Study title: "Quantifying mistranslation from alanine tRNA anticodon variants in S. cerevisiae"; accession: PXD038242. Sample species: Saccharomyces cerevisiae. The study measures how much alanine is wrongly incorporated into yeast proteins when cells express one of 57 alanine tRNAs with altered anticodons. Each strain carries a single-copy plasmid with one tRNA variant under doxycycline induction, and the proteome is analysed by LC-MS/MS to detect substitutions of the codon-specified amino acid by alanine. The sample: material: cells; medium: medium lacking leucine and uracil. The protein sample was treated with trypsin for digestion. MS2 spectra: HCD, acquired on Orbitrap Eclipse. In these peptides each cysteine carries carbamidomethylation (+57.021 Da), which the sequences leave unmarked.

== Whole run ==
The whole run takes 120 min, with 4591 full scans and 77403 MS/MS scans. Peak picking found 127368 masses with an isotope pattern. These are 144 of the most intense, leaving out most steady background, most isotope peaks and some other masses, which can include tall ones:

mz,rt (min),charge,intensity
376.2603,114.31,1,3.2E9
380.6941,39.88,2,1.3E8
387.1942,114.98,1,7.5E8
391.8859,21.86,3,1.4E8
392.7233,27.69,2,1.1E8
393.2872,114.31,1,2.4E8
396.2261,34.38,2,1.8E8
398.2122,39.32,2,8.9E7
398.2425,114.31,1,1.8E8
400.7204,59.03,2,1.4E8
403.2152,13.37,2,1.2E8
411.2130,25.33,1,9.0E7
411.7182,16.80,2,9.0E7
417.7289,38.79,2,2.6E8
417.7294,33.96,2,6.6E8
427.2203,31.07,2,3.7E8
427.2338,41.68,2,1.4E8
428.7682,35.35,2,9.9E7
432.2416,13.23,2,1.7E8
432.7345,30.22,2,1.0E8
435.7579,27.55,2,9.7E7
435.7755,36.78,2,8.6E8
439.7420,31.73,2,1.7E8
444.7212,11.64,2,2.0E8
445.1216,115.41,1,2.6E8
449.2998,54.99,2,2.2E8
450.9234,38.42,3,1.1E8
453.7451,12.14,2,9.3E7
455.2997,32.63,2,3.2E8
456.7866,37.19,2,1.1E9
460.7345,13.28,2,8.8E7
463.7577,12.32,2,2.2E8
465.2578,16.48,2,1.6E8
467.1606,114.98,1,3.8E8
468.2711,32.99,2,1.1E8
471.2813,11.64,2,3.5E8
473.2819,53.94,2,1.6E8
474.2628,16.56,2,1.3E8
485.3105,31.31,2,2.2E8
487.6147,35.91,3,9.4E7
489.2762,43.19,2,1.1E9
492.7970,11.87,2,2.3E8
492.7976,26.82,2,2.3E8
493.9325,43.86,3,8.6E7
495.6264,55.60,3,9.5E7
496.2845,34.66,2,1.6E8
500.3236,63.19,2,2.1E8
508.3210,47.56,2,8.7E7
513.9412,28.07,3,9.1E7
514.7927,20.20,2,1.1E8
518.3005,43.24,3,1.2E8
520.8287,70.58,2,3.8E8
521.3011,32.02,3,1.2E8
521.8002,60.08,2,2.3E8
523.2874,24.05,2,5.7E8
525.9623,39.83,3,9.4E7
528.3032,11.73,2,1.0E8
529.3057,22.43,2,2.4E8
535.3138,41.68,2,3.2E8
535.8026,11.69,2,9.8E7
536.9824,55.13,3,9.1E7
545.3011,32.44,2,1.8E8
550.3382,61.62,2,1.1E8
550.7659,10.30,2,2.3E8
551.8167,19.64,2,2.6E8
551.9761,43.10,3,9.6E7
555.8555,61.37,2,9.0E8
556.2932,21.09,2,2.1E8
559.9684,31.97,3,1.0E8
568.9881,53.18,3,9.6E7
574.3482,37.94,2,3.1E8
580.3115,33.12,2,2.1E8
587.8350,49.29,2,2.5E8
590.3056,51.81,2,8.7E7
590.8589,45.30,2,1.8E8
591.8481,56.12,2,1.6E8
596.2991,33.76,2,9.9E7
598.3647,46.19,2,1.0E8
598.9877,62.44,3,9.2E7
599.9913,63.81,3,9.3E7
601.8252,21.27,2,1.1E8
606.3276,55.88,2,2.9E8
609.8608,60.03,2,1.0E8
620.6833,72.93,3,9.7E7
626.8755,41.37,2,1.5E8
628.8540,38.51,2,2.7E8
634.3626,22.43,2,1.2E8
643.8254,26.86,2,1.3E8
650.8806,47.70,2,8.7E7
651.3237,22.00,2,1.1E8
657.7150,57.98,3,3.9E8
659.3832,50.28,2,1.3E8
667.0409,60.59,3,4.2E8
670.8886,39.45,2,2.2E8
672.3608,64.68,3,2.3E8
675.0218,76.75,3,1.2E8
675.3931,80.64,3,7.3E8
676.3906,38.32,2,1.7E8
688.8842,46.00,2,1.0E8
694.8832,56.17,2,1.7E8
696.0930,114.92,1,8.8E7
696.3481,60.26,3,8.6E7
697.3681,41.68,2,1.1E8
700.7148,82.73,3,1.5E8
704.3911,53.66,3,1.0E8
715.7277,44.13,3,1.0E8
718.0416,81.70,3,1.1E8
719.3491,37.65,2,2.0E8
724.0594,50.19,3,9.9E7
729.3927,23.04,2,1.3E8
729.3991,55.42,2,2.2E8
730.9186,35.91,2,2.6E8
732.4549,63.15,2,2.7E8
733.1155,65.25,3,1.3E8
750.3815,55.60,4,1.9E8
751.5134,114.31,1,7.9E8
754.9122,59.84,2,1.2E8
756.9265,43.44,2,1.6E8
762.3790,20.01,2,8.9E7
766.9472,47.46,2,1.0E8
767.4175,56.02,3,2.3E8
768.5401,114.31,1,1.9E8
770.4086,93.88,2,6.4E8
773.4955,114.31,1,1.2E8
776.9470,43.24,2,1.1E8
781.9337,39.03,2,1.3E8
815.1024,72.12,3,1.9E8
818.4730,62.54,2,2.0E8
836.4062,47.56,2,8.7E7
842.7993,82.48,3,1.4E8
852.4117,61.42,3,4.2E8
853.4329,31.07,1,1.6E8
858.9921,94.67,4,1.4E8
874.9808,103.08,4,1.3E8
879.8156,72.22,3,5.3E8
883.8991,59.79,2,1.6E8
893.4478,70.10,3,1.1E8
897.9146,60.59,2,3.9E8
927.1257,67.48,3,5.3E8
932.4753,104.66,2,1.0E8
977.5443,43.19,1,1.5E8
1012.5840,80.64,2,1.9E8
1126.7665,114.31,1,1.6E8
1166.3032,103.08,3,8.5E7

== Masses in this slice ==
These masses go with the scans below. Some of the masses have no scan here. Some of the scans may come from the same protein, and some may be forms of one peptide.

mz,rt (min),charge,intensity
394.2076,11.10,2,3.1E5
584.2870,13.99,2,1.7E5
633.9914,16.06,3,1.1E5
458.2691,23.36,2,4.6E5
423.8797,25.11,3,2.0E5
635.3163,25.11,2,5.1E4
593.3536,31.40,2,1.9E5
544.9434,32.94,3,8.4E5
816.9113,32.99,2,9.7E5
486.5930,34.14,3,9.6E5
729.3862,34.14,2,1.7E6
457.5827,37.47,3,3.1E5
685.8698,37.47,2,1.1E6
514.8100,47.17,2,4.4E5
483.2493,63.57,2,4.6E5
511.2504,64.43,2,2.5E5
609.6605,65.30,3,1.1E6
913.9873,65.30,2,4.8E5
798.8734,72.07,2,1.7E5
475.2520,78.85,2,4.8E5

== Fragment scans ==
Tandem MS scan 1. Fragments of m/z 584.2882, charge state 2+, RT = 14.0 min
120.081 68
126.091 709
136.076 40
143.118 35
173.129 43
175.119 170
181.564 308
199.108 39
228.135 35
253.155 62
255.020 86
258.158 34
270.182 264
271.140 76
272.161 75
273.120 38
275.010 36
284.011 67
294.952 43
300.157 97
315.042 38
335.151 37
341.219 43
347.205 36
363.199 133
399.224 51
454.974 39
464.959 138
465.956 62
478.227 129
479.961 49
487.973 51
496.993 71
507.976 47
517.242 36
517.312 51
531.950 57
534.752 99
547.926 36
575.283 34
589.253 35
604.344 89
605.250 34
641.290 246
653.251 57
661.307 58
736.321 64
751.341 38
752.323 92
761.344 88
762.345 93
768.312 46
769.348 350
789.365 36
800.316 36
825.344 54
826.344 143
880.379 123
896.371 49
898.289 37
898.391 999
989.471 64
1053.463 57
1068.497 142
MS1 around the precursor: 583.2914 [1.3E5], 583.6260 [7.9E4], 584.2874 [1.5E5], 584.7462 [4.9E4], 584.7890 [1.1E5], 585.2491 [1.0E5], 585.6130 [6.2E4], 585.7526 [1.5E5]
Annotated peaks: 175.119 -> y1+ +R; 363.199 -> y3+ +TS; 478.227 -> y4+ +D; 641.290 -> y5+ +Y; 769.348 -> y6+ +Q; 898.391 -> y7+ +E; 1068.497 -> y8+ +K[+42.0106]; 534.752 -> y8++; 270.182 -> b2+ +VK[+42.0106]; 399.224 -> b3+ +E; 751.341 -> y6-H2O+; 752.323 -> y6-NH3+; 880.379 -> y7-H2O+; 253.155 -> b2-NH3+; 575.283 -> precursor-H2O++; 272.161 -> K[+42.0106]E-CO internal; 300.157 -> K[+42.0106]E internal; 126.091 -> K(ac)-NH3 immonium; 136.076 -> Y immonium; 143.118 -> K(ac) immonium
Best match: VK[+42.0106]EQYDTSR
Estimated confidence: 99%
Also possible: nothing close

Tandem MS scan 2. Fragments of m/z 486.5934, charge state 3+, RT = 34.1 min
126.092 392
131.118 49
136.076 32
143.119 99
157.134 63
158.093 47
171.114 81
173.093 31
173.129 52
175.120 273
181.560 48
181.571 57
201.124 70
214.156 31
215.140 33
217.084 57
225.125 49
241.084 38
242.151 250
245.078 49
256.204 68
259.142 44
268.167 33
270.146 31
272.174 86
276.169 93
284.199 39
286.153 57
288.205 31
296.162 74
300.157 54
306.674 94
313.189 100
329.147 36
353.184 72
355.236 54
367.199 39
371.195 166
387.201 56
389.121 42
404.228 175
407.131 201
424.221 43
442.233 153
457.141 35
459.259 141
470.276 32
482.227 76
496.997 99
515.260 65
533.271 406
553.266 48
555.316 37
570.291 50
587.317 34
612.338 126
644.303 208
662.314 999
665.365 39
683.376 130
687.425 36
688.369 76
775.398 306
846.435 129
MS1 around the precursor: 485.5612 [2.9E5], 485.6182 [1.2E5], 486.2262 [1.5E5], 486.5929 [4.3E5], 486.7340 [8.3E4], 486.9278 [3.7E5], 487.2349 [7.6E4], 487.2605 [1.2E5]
Annotated peaks: 175.120 -> y1+ +R; 276.169 -> y2+ +T; 404.228 -> y3+ +Q; 533.271 -> y4+ +E; 662.314 -> y5+ +E; 775.398 -> y6+ +I; 846.435 -> y7+ +A; 242.151 -> b2+ +LQ; 313.189 -> b3+ +A; 442.233 -> b4+ +E; 612.338 -> b5+ +K[+42.0106]; 306.674 -> b5++; 683.376 -> b6+ +A; 158.093 -> y1-NH3+; 259.142 -> y2-NH3+; 387.201 -> y3-NH3+; 515.260 -> y4-H2O+; 644.303 -> y5-H2O+; 225.125 -> b2-NH3+; 296.162 -> b3-NH3+; 424.221 -> b4-H2O+; 665.365 -> b6-H2O+; 214.156 -> a2+; 300.157 -> EK[+42.0106] internal; 329.147 -> QAE internal; 353.184 -> AEK[+42.0106]-H2O internal; 355.236 -> K[+42.0106]AI internal; 371.195 -> AEK[+42.0106] internal; 126.092 -> K(ac)-NH3 immonium; 143.119 -> K(ac) immonium
Best match: LQAEK[+42.0106]AIEEQTR
Estimated confidence: 99%
Also possible: nothing close

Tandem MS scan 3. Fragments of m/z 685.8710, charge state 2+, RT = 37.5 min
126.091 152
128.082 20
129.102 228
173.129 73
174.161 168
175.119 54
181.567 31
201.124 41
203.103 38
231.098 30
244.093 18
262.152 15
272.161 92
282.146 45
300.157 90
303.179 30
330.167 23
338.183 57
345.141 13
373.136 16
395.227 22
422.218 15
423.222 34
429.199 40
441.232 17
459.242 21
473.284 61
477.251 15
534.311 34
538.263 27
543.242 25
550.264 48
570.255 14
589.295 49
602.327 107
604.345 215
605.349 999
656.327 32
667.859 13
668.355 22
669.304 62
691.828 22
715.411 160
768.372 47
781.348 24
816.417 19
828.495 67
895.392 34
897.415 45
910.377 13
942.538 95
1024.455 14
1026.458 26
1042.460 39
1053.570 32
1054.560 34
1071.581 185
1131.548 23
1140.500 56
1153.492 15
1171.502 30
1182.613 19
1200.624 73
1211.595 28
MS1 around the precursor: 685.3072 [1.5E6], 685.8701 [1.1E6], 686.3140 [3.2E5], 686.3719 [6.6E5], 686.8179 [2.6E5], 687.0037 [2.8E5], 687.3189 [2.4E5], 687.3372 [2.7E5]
Annotated peaks: 175.119 -> y1+ +R; 303.179 -> y2+ +Q; 473.284 -> y3+ +K[+42.0106]; 602.327 -> y4+ +E; 715.411 -> y5+ +L; 828.495 -> y6+ +L; 942.538 -> y7+ +N; 1071.581 -> y8+ +E; 1200.624 -> y9+ +E; 300.157 -> b2+ +K[+42.0106]E; 429.199 -> b3+ +E; 543.242 -> b4+ +N; 656.327 -> b5+ +L; 1053.570 -> y8-H2O+; 1054.560 -> y8-NH3+; 1182.613 -> y9-H2O+; 282.146 -> b2-H2O+; 272.161 -> a2+; 373.136 -> EEN internal; 126.091 -> K(ac)-NH3 immonium
Best match: K[+42.0106]EENLLEK[+42.0106]QR
Estimated confidence: 90%
Also possible: nothing close

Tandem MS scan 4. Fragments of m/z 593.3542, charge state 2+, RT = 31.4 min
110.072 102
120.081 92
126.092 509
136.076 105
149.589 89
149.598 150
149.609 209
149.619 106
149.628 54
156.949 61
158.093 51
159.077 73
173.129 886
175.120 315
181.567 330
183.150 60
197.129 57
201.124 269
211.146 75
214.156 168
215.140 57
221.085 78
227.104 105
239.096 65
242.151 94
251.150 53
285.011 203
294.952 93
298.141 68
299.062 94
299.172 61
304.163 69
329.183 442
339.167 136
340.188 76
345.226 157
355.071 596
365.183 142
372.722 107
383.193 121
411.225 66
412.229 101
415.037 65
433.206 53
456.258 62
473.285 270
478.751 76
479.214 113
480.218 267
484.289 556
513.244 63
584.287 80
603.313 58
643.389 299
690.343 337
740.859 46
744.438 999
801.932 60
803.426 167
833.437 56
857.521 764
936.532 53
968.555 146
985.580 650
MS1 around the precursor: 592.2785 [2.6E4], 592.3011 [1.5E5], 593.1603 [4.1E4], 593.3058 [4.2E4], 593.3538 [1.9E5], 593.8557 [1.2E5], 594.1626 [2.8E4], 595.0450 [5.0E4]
Annotated peaks: 175.120 -> y1+ +R; 345.226 -> y2+ +K[+42.0106]; 473.285 -> y3+ +Q; 643.389 -> y4+ +K[+42.0106]; 744.438 -> y5+ +T; 372.722 -> y5++; 857.521 -> y6+ +I; 985.580 -> y7+ +Q; 201.124 -> b2+ +SI; 329.183 -> b3+ +Q; 158.093 -> y1-NH3+; 456.258 -> y3-NH3+; 968.555 -> y7-NH3+; 484.289 -> y7-H2O++; 173.129 -> a2+; 197.129 -> IT-H2O internal; 214.156 -> IQ-CO internal; 215.140 -> IT internal; 242.151 -> IQ internal; 299.172 -> K[+42.0106]Q internal; 126.092 -> K(ac)-NH3 immonium
Best match: SIQITK[+42.0106]QK[+42.0106]R
Estimated confidence: 90%
Also possible: nothing close

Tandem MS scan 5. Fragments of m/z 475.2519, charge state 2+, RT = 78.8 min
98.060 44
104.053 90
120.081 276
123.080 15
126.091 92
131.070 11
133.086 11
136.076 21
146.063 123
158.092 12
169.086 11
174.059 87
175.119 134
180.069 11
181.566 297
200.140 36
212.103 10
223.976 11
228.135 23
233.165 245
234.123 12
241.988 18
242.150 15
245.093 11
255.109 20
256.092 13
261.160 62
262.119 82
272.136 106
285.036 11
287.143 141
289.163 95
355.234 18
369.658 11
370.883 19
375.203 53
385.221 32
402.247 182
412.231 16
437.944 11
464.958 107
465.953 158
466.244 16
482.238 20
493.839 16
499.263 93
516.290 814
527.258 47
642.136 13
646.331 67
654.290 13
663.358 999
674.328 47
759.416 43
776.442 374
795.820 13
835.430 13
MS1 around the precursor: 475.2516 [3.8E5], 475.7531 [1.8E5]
Annotated peaks: 175.119 -> y1+ +R; 289.163 -> y2+ +N; 402.247 -> y3+ +I; 516.290 -> y4+ +N; 663.358 -> y5+ +F; 776.442 -> y6+ +L; 174.059 -> b1+ +[+42.0106]-M; 287.143 -> b2+ +L; 158.092 -> y1-NH3+; 272.136 -> y2-NH3+; 385.221 -> y3-NH3+; 499.263 -> y4-NH3+; 646.331 -> y5-NH3+; 759.416 -> y6-NH3+; 146.063 -> a1+; 466.244 -> precursor-H2O++; 200.140 -> NI-CO internal; 228.135 -> NI internal; 233.165 -> LF-CO internal; 234.123 -> FN-CO internal; 261.160 -> LF internal; 262.119 -> FN internal; 375.203 -> LFN internal; 104.053 -> M immonium; 120.081 -> F immonium
Best match: [+42.0106]-MLFNINR
Estimated confidence: 99%
Also possible: nothing close

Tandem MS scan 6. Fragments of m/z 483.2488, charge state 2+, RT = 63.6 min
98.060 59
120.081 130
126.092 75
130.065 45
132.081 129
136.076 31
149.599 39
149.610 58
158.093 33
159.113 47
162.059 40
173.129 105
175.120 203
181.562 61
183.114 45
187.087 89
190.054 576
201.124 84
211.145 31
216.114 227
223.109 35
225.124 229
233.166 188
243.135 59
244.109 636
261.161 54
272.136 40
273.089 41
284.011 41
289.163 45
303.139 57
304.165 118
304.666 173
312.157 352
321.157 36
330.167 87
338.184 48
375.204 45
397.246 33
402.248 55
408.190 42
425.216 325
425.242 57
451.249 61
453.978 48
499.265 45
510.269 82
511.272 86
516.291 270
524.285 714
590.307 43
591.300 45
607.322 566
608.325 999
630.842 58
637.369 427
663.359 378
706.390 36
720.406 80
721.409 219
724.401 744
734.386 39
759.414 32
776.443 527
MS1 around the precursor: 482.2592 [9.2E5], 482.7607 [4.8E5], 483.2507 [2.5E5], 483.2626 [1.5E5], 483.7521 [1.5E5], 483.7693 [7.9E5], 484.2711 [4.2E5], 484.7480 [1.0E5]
Against scan 5, this peptide measures about 15.99 Da heavier. The peaks in common include that scan's y1+, y2+, y3+, y4+, y5+ and y6+. Shifted by that mass: that scan's b1+ to 190.054, b2+ to 303.139.
Annotated peaks: 175.120 -> y1+ +R; 289.163 -> y2+ +N; 402.248 -> y3+ +I; 516.291 -> y4+ +N; 663.359 -> y5+ +F; 776.443 -> y6+ +L; 190.054 -> b1+ +[+42.0106]-M[+15.9949]; 303.139 -> b2+ +L; 158.093 -> y1-NH3+; 272.136 -> y2-NH3+; 499.265 -> y4-NH3+; 759.414 -> y6-NH3+; 162.059 -> a1+; 451.249 -> precursor-CH4SO++; 375.204 -> LFN internal; 120.081 -> F immonium
Best match: [+42.0106]-M[+15.9949]LFNINR
Estimated confidence: 99%
Also possible: nothing close

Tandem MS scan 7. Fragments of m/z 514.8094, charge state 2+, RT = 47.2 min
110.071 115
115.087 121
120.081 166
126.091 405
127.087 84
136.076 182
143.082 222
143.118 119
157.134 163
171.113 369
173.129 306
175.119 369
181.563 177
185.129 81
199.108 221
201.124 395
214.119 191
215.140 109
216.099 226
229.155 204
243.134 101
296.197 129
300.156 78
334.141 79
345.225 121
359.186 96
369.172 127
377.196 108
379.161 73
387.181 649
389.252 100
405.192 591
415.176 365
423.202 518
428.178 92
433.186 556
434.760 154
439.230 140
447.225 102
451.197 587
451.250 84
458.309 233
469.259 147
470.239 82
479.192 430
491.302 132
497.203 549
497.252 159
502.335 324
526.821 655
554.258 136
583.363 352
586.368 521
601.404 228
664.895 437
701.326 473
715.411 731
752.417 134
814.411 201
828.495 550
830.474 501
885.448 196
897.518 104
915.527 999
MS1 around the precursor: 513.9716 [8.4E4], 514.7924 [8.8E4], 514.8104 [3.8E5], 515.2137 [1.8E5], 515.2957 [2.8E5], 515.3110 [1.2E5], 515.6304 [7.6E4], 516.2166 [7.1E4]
Annotated peaks: 175.119 -> y1+ +R; 345.225 -> y2+ +K[+42.0106]; 458.309 -> y3+ +I; 586.368 -> y4+ +Q; 715.411 -> y5+ +E; 828.495 -> y6+ +L; 915.527 -> y7+ +S; 201.124 -> b2+ +IS; 897.518 -> y7-H2O+; 296.197 -> b3-H2O+; 173.129 -> a2+; 126.091 -> K(ac)-NH3 immonium; 143.118 -> K(ac) immonium
Best match: ISLEQIK[+42.0106]R
Estimated confidence: 99%
Also possible: nothing close

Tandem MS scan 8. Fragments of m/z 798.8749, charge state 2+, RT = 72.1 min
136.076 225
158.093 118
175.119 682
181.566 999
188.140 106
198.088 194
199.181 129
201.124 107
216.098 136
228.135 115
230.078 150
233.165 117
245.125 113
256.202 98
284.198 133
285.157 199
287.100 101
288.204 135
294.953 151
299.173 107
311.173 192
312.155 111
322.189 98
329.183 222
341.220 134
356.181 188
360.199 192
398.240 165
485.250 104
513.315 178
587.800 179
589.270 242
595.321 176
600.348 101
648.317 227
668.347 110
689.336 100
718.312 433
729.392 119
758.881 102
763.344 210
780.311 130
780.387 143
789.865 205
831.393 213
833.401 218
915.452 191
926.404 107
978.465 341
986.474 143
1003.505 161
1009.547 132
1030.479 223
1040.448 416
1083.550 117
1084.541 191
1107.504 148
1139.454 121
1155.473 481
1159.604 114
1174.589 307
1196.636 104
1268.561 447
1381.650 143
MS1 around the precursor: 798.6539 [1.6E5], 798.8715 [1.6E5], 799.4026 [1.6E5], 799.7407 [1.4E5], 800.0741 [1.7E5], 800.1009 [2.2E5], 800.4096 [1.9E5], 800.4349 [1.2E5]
Annotated peaks: 175.119 -> y1+ +R; 322.189 -> y2+ +F; 485.250 -> y3+ +Y; 648.317 -> y4+ +Y; 763.344 -> y5+ +D; 926.404 -> y6+ +Y; 1040.448 -> y7+ +N; 1155.473 -> y8+ +D; 1268.561 -> y9+ +L; 1381.650 -> y10+ +I; 216.098 -> b2+ +QS; 329.183 -> b3+ +I; 158.093 -> y1-NH3+; 198.088 -> b2-H2O+; 311.173 -> b3-H2O+; 312.155 -> b3-NH3+; 789.865 -> precursor-H2O++; 136.076 -> Y immonium
Best match: QSILDNYDYYFR
Estimated confidence: 99%
Also possible: nothing close

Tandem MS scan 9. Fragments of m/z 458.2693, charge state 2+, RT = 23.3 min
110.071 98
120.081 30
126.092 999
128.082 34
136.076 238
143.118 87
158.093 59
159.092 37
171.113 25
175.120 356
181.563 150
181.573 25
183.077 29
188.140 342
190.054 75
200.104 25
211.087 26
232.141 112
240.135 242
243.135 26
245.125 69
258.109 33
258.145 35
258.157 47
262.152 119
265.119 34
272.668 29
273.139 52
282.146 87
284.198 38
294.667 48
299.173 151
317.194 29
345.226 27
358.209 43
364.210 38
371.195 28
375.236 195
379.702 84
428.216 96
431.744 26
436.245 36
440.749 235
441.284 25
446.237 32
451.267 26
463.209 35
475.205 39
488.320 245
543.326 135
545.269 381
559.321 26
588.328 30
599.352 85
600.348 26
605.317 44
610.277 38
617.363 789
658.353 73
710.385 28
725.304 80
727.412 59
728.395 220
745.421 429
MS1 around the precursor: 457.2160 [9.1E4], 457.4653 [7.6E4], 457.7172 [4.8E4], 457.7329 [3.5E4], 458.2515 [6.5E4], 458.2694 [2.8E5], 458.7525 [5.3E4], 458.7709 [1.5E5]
Annotated peaks: 175.120 -> y1+ +R; 262.152 -> y2+ +S; 375.236 -> y3+ +L; 488.320 -> y4+ +I; 617.363 -> y5+ +E; 745.421 -> y6+ +Q; 299.173 -> b2+ +K[+42.0106]Q; 428.216 -> b3+ +E; 158.093 -> y1-NH3+; 245.125 -> y2-NH3+; 358.209 -> y3-NH3+; 599.352 -> y5-H2O+; 727.412 -> y6-H2O+; 728.395 -> y6-NH3+; 364.210 -> y6-H2O++; 282.146 -> b2-NH3+; 143.118 -> a1+; 243.135 -> EI internal; 258.109 -> QE internal; 371.195 -> QEI internal; 126.092 -> K(ac)-NH3 immonium
Best match: K[+42.0106]QEILSR
Estimated confidence: 98%
Also possible: nothing close

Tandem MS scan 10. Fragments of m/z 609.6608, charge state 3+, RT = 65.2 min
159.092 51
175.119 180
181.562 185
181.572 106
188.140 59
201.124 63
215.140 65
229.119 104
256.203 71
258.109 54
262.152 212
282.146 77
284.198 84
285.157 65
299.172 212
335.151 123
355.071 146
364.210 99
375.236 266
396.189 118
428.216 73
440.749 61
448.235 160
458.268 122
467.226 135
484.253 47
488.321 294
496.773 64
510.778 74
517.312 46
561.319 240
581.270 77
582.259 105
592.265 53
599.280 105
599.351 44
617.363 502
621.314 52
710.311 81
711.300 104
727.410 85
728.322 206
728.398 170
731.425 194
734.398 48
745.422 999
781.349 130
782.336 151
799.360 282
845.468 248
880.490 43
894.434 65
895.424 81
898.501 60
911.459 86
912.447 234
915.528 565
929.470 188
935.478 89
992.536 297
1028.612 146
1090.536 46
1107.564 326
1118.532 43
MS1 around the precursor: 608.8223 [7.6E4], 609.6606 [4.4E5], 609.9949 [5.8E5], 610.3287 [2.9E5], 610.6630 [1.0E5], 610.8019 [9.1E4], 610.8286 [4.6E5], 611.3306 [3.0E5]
Relative to scan 9, this peptide measures about 911.44 Da heavier. Recurring here: scan 9's y1+, y2+, y3+, y4+, y5+ and y6+.
Annotated peaks: 175.119 -> y1+ +R; 262.152 -> y2+ +S; 375.236 -> y3+ +L; 488.321 -> y4+ +I; 617.363 -> y5+ +E; 745.422 -> y6+ +Q; 915.528 -> y7+ +K[+42.0106]; 458.268 -> y7++; 1028.612 -> y8+ +L; 299.172 -> b2+ +QK[+42.0106]; 484.253 -> b4+ +NA; 599.280 -> b5+ +D; 728.322 -> b6+ +E; 799.360 -> b7+ +A; 912.447 -> b8+ +L; 599.351 -> y5-H2O+; 727.410 -> y6-H2O+; 728.398 -> y6-NH3+; 364.210 -> y6-H2O++; 898.501 -> y7-NH3+; 282.146 -> b2-NH3+; 396.189 -> b3-NH3+; 467.226 -> b4-NH3+; 581.270 -> b5-H2O+; 582.259 -> b5-NH3+; 710.311 -> b6-H2O+; 711.300 -> b6-NH3+; 781.349 -> b7-H2O+; 782.336 -> b7-NH3+; 894.434 -> b8-H2O+; 895.424 -> b8-NH3+; 201.124 -> LS internal; 256.203 -> LK[+42.0106]-CO internal; 258.109 -> QE internal; 284.198 -> LK[+42.0106] internal; 285.157 -> K[+42.0106]N internal; 428.216 -> K[+42.0106]QE internal
Best match: QK[+42.0106]NADEALK[+42.0106]QEILSR
Estimated confidence: 70%
Also possible: anything else, 30%

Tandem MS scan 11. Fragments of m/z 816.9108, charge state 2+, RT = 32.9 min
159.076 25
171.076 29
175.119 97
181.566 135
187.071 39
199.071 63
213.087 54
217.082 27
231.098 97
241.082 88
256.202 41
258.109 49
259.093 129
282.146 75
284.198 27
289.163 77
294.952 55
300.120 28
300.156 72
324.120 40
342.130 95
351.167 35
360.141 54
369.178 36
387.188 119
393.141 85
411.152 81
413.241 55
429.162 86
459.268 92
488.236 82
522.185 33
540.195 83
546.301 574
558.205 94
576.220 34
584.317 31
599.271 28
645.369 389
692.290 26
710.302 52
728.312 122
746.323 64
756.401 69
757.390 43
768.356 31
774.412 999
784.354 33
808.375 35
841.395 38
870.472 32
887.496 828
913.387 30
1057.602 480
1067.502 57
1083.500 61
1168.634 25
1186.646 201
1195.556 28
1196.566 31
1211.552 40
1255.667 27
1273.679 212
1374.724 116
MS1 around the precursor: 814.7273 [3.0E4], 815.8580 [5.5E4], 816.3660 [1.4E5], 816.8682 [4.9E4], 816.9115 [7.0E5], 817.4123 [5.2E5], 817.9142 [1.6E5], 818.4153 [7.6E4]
Annotated peaks: 175.119 -> y1+ +R; 289.163 -> y2+ +N; 459.268 -> y3+ +K[+42.0106]; 546.301 -> y4+ +S; 645.369 -> y5+ +V; 774.412 -> y6+ +E; 887.496 -> y7+ +I; 1057.602 -> y8+ +K[+42.0106]; 1186.646 -> y9+ +E; 1273.679 -> y10+ +S; 1374.724 -> y11+ +T; 259.093 -> b2+ +EE; 360.141 -> b3+ +T; 576.220 -> b5+ +SE; 746.323 -> b6+ +K[+42.0106]; 756.401 -> y6-H2O+; 757.390 -> y6-NH3+; 870.472 -> y7-NH3+; 1168.634 -> y9-H2O+; 1255.667 -> y10-H2O+; 241.082 -> b2-H2O+; 342.130 -> b3-H2O+; 429.162 -> b4-H2O+; 558.205 -> b5-H2O+; 728.312 -> b6-H2O+; 841.395 -> b7-H2O+; 231.098 -> a2+; 199.071 -> SE-H2O internal; 217.082 -> SE internal; 256.202 -> K[+42.0106]I-CO internal; 282.146 -> EK[+42.0106]-H2O internal; 284.198 -> K[+42.0106]I internal; 300.156 -> EK[+42.0106] internal; 369.178 -> SEK[+42.0106]-H2O internal; 387.188 -> SEK[+42.0106] internal; 413.241 -> EK[+42.0106]I internal; 488.236 -> TSEK[+42.0106] internal
Best match: EETSEK[+42.0106]IEVSK[+42.0106]NR
Estimated confidence: 90%
Also possible: nothing close

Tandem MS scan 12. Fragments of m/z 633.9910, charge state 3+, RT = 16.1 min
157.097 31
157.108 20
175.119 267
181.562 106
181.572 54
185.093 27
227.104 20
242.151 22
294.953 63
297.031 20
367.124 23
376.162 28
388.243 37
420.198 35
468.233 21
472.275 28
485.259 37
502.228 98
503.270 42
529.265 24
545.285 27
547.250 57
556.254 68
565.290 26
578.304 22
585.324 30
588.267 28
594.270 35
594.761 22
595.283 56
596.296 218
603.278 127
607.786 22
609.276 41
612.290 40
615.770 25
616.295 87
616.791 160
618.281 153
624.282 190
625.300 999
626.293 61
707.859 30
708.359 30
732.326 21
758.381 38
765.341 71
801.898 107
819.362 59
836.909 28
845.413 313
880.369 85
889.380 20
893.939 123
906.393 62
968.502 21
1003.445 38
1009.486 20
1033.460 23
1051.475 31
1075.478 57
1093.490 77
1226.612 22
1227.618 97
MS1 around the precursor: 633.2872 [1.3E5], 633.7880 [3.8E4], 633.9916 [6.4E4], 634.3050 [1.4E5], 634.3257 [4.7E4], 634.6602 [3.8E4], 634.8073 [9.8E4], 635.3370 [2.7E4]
Annotated peaks: 175.119 -> y1+ +R; 565.290 -> y11++; 707.859 -> y13++ +K[+42.0106]D; 758.381 -> y14++ +T; 801.898 -> y15++ +S; 845.413 -> y16++ +S; 893.939 -> y17++ +P; 596.296 -> y17+++; 157.108 -> y1-H2O+; 157.097 -> PS-CO internal; 185.093 -> PS internal; 708.359 -> y13++ isotope
Best match: IPSSTK[+42.0106]DRPGANSTPSSR
Estimated confidence: 90%
Also possible: nothing close

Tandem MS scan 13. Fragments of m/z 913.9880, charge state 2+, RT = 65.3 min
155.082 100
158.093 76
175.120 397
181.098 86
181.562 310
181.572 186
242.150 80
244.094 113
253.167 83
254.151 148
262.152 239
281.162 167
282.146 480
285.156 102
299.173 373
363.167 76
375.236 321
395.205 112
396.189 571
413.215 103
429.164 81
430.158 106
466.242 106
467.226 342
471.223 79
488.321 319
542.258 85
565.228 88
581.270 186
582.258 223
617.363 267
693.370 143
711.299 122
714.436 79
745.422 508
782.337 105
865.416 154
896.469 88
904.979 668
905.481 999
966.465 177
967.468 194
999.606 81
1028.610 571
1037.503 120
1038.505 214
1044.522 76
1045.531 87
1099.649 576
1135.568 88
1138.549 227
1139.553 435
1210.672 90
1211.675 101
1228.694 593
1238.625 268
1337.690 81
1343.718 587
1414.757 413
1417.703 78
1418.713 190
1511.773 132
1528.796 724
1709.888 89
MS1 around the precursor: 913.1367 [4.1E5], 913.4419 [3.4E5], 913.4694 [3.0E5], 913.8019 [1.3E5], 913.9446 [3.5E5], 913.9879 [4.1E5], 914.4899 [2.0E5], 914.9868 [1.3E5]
Relative to scan 9, this peptide measures about 911.44 Da heavier. The peaks in common include scan 9's y1+, y2+, y3+, y4+, y5+ and y6+.
Annotated peaks: 175.120 -> y1+ +R; 262.152 -> y2+ +S; 375.236 -> y3+ +L; 488.321 -> y4+ +I; 617.363 -> y5+ +E; 745.422 -> y6+ +Q; 1028.610 -> y8+ +LK[+42.0106]; 1099.649 -> y9+ +A; 1228.694 -> y10+ +E; 1343.718 -> y11+ +D; 1414.757 -> y12+ +A; 1528.796 -> y13+ +N; 299.173 -> b2+ +QK[+42.0106]; 413.215 -> b3+ +N; 158.093 -> y1-NH3+; 1210.672 -> y10-H2O+; 1211.675 -> y10-NH3+; 1511.773 -> y13-NH3+; 281.162 -> b2-H2O+; 282.146 -> b2-NH3+; 395.205 -> b3-H2O+; 396.189 -> b3-NH3+; 466.242 -> b4-H2O+; 467.226 -> b4-NH3+; 581.270 -> b5-H2O+; 582.258 -> b5-NH3+; 711.299 -> b6-NH3+; 782.337 -> b7-NH3+; 904.979 -> precursor-H2O++; 905.481 -> precursor-NH3++; 285.156 -> K[+42.0106]N internal; 430.158 -> NADE internal; 471.223 -> K[+42.0106]NAD internal
Best match: QK[+42.0106]NADEALK[+42.0106]QEILSR
Estimated confidence: 90%
Also possible: nothing close

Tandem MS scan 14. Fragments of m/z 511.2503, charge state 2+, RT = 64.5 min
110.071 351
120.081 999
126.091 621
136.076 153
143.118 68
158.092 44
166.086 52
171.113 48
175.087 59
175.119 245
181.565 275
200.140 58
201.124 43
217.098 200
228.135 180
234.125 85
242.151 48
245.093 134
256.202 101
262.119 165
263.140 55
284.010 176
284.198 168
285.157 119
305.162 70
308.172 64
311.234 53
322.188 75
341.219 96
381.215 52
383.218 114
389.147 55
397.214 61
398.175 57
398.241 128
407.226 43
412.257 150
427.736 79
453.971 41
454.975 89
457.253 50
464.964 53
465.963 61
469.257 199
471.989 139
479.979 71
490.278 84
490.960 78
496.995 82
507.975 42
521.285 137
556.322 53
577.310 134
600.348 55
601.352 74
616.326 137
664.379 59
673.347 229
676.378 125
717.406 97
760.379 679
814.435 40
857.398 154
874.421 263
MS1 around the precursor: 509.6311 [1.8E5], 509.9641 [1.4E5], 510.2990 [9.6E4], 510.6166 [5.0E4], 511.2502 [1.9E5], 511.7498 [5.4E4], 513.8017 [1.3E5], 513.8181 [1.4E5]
Annotated peaks: 175.119 -> y1+ +R; 322.188 -> y2+ +F; 469.257 -> y3+ +F; 616.326 -> y4+ +F; 673.347 -> y5+ +G; 760.379 -> y6+ +S; 874.421 -> y7+ +N; 262.119 -> b2+ +FN; 158.092 -> y1-NH3+; 305.162 -> y2-NH3+; 857.398 -> y7-NH3+; 245.093 -> b2-NH3+; 389.147 -> b4-NH3+; 234.125 -> a2+; 120.081 -> F immonium
Best match: FNSGFFFR
Estimated confidence: 99%
Also possible: nothing close

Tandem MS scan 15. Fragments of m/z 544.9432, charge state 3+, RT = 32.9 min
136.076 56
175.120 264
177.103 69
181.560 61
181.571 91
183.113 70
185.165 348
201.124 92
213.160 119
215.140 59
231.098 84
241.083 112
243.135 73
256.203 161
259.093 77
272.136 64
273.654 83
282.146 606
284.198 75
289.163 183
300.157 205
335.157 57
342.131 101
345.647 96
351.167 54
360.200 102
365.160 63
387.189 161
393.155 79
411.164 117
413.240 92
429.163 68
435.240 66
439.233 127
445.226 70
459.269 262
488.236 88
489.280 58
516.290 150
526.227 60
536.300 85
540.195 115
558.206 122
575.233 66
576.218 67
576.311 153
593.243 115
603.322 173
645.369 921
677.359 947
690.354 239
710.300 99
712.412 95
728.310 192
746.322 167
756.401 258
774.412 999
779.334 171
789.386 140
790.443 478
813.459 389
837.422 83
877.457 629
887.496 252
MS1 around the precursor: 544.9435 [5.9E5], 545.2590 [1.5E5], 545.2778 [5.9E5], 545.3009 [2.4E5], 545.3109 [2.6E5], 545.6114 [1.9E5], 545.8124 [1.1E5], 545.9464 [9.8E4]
The same neutral mass as scan 11, at another charge and at about the same time. Recurring here: scan 11's b5+, b6+, y1+, y2+, y3+, y5+, y6+ and y7+.
Annotated peaks: 175.120 -> y1+ +R; 289.163 -> y2+ +N; 459.269 -> y3+ +K[+42.0106]; 273.654 -> y4++ +S; 645.369 -> y5+ +V; 774.412 -> y6+ +E; 887.496 -> y7+ +I; 259.093 -> b2+ +EE; 576.218 -> b5+ +TSE; 746.322 -> b6+ +K[+42.0106]; 272.136 -> y2-NH3+; 756.401 -> y6-H2O+; 241.083 -> b2-H2O+; 342.131 -> b3-H2O+; 429.163 -> b4-H2O+; 558.206 -> b5-H2O+; 728.310 -> b6-H2O+; 231.098 -> a2+; 387.189 -> SEK[+42.0106] internal; 413.240 -> EK[+42.0106]I internal; 488.236 -> TSEK[+42.0106] internal
Best match: EETSEK[+42.0106]IEVSK[+42.0106]NR
Estimated confidence: 90%
Also possible: nothing close

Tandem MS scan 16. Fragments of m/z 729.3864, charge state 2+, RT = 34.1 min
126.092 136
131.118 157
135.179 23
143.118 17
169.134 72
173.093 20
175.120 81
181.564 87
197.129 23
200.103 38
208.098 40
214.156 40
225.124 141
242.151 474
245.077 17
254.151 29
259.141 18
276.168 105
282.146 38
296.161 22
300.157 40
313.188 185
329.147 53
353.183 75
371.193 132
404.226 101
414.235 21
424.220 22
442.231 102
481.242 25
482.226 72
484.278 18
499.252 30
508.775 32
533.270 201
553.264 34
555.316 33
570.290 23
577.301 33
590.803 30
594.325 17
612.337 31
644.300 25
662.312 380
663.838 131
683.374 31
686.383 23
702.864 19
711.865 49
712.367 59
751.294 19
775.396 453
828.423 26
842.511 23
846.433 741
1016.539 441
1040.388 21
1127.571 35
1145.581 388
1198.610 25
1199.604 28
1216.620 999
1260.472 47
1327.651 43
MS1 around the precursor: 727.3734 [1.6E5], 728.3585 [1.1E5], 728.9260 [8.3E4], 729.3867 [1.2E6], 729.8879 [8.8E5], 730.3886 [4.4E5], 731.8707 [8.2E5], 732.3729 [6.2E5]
The same neutral mass as scan 2, at another charge and at about the same time. The peaks in common include scan 2's b6+, y1+, y2+, y3+, y4+, y5+, y6+ and y7+.
Annotated peaks: 175.120 -> y1+ +R; 276.168 -> y2+ +T; 404.226 -> y3+ +Q; 533.270 -> y4+ +E; 662.312 -> y5+ +E; 775.396 -> y6+ +I; 846.433 -> y7+ +A; 1016.539 -> y8+ +K[+42.0106]; 508.775 -> y8++; 1145.581 -> y9+ +E; 1216.620 -> y10+ +A; 242.151 -> b2+ +LQ; 313.188 -> b3+ +A; 442.231 -> b4+ +E; 612.337 -> b5+ +K[+42.0106]; 683.374 -> b6+ +A; 259.141 -> y2-NH3+; 644.300 -> y5-H2O+; 828.423 -> y7-H2O+; 1127.571 -> y9-H2O+; 1198.610 -> y10-H2O+; 1199.604 -> y10-NH3+; 1327.651 -> y11-NH3+; 663.838 -> y11-H2O++; 225.124 -> b2-NH3+; 296.161 -> b3-NH3+; 424.220 -> b4-H2O+; 594.325 -> b5-H2O+; 214.156 -> a2+; 414.235 -> a4+; 200.103 -> QA internal; 282.146 -> EK[+42.0106]-H2O internal; 300.157 -> EK[+42.0106] internal; 329.147 -> QAE internal; 353.183 -> AEK[+42.0106]-H2O internal; 371.193 -> AEK[+42.0106] internal; 484.278 -> EK[+42.0106]AI internal; 499.252 -> QAEK[+42.0106] internal; 126.092 -> K(ac)-NH3 immonium; 143.118 -> K(ac) immonium
Best match: LQAEK[+42.0106]AIEEQTR
Estimated confidence: 99%
Also possible: nothing close

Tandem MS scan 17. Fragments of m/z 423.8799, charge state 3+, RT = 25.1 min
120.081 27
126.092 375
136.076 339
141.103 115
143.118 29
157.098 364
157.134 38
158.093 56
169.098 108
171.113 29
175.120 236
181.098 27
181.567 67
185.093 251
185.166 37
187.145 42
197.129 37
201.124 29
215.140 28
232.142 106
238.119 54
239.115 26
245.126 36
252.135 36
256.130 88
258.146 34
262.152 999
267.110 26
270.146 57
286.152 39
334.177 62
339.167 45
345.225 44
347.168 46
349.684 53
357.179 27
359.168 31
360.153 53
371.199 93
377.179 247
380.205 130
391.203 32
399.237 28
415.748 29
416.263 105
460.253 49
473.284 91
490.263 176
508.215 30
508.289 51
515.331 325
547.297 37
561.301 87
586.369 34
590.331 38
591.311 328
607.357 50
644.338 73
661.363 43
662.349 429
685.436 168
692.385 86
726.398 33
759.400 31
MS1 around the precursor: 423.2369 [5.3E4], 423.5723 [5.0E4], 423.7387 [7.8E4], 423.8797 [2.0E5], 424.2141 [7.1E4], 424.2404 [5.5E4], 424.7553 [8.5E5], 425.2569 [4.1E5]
Annotated peaks: 175.120 -> y1+ +R; 232.142 -> y2+ +G; 347.168 -> y3+ +D; 460.253 -> y4+ +L; 561.301 -> y5+ +T; 349.684 -> y6++ +H; 158.093 -> y1-NH3+; 391.203 -> y7-H2O++
Best match: NQDLTHTLDGR
Estimated confidence: 90%
Also possible: nothing close

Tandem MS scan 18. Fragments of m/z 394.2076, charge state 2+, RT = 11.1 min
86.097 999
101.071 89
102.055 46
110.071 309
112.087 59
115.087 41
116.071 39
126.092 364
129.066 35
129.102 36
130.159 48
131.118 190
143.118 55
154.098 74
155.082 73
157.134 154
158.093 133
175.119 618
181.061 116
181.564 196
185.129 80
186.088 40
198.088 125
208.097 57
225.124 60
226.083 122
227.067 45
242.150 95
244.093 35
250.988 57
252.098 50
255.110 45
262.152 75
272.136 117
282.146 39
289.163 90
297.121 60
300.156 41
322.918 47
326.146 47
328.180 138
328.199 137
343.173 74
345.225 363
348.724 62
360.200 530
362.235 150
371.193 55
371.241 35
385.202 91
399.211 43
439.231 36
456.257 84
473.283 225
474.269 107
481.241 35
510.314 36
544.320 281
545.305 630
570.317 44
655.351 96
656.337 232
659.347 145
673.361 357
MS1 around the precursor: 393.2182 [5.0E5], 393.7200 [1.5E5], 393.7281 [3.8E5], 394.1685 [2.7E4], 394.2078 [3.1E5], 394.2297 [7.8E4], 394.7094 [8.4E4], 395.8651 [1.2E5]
Annotated peaks: 175.119 -> y1+ +R; 289.163 -> y2+ +N; 360.200 -> y3+ +A; 473.283 -> y4+ +L; 544.320 -> y5+ +A; 659.347 -> y6+ +D; 244.093 -> b2+ +QD; 158.093 -> y1-NH3+; 272.136 -> y2-NH3+; 343.173 -> y3-NH3+; 456.257 -> y4-NH3+; 226.083 -> b2-H2O+; 227.067 -> b2-NH3+; 297.121 -> b3-H2O+; 481.241 -> b5-H2O+; 101.071 -> a1+; 385.202 -> precursor-H2O++; 157.134 -> AL-CO internal; 185.129 -> AL internal; 186.088 -> AN internal; 300.156 -> DAL internal; 371.193 -> DALA internal; 86.097 -> L/I immonium; 112.087 -> R-NH3 immonium
Best match: QDALANR
Estimated confidence: 99%
Also possible: nothing close

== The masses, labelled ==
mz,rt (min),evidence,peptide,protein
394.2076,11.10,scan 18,QDALANR,YGR130C
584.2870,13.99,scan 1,VK[+42.0106]EQYDTSR,YUR1
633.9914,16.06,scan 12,IPSSTK[+42.0106]DRPGANSTPSSR,PKH3
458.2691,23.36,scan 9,K[+42.0106]QEILSR,YGR130C (or a close relative)
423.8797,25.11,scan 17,NQDLTHTLDGR,PKH3
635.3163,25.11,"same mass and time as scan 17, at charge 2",NQDLTHTLDGR,PKH3
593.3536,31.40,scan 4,SIQITK[+42.0106]QK[+42.0106]R,PKH3
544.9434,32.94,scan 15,EETSEK[+42.0106]IEVSK[+42.0106]NR,YGR130C
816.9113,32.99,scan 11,EETSEK[+42.0106]IEVSK[+42.0106]NR,YGR130C
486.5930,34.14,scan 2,LQAEK[+42.0106]AIEEQTR,YGR130C
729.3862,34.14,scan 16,LQAEK[+42.0106]AIEEQTR,YGR130C
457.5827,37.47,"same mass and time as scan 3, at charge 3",K[+42.0106]EENLLEK[+42.0106]QR,YGR130C
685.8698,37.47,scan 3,K[+42.0106]EENLLEK[+42.0106]QR,YGR130C
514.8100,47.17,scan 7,ISLEQIK[+42.0106]R,PKH3
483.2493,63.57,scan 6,[+42.0106]-M[+15.9949]LFNINR,YGR130C
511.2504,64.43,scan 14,FNSGFFFR,YUR1 (or a close relative)
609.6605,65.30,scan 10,QK[+42.0106]NADEALK[+42.0106]QEILSR (uncertain),"YGR130C, if the peptide is right"
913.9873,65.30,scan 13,QK[+42.0106]NADEALK[+42.0106]QEILSR,YGR130C
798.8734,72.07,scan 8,QSILDNYDYYFR,YUR1
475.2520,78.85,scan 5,[+42.0106]-MLFNINR,YGR130C

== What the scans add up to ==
- Scans 1, 8 and 14: 3 peptides of Probable mannosyltransferase YUR1 (YUR1, P26725). These scans cover residues 48-56 and 197-216 of its 428 residues. 1 of the peptides could also come from a close relative.
- Scans 2, 3, 5, 6, 9, 11, 13, 15, 16 and 18: 7 peptides of Uncharacterized protein YGR130C (YGR130C, P53278). These scans cover residues 1-7, 59-65, 477-489, 682-691 and 744-770 of its 816 residues. 1 of the peptides could also come from a close relative. Scan 10 may belong here too.
- Scans 4, 7, 12 and 17: 4 peptides of Serine/threonine-protein kinase PKH3 (PKH3, Q03306). These scans cover residues 282-289, 345-353, 487-497 and 730-747 of its 898 residues.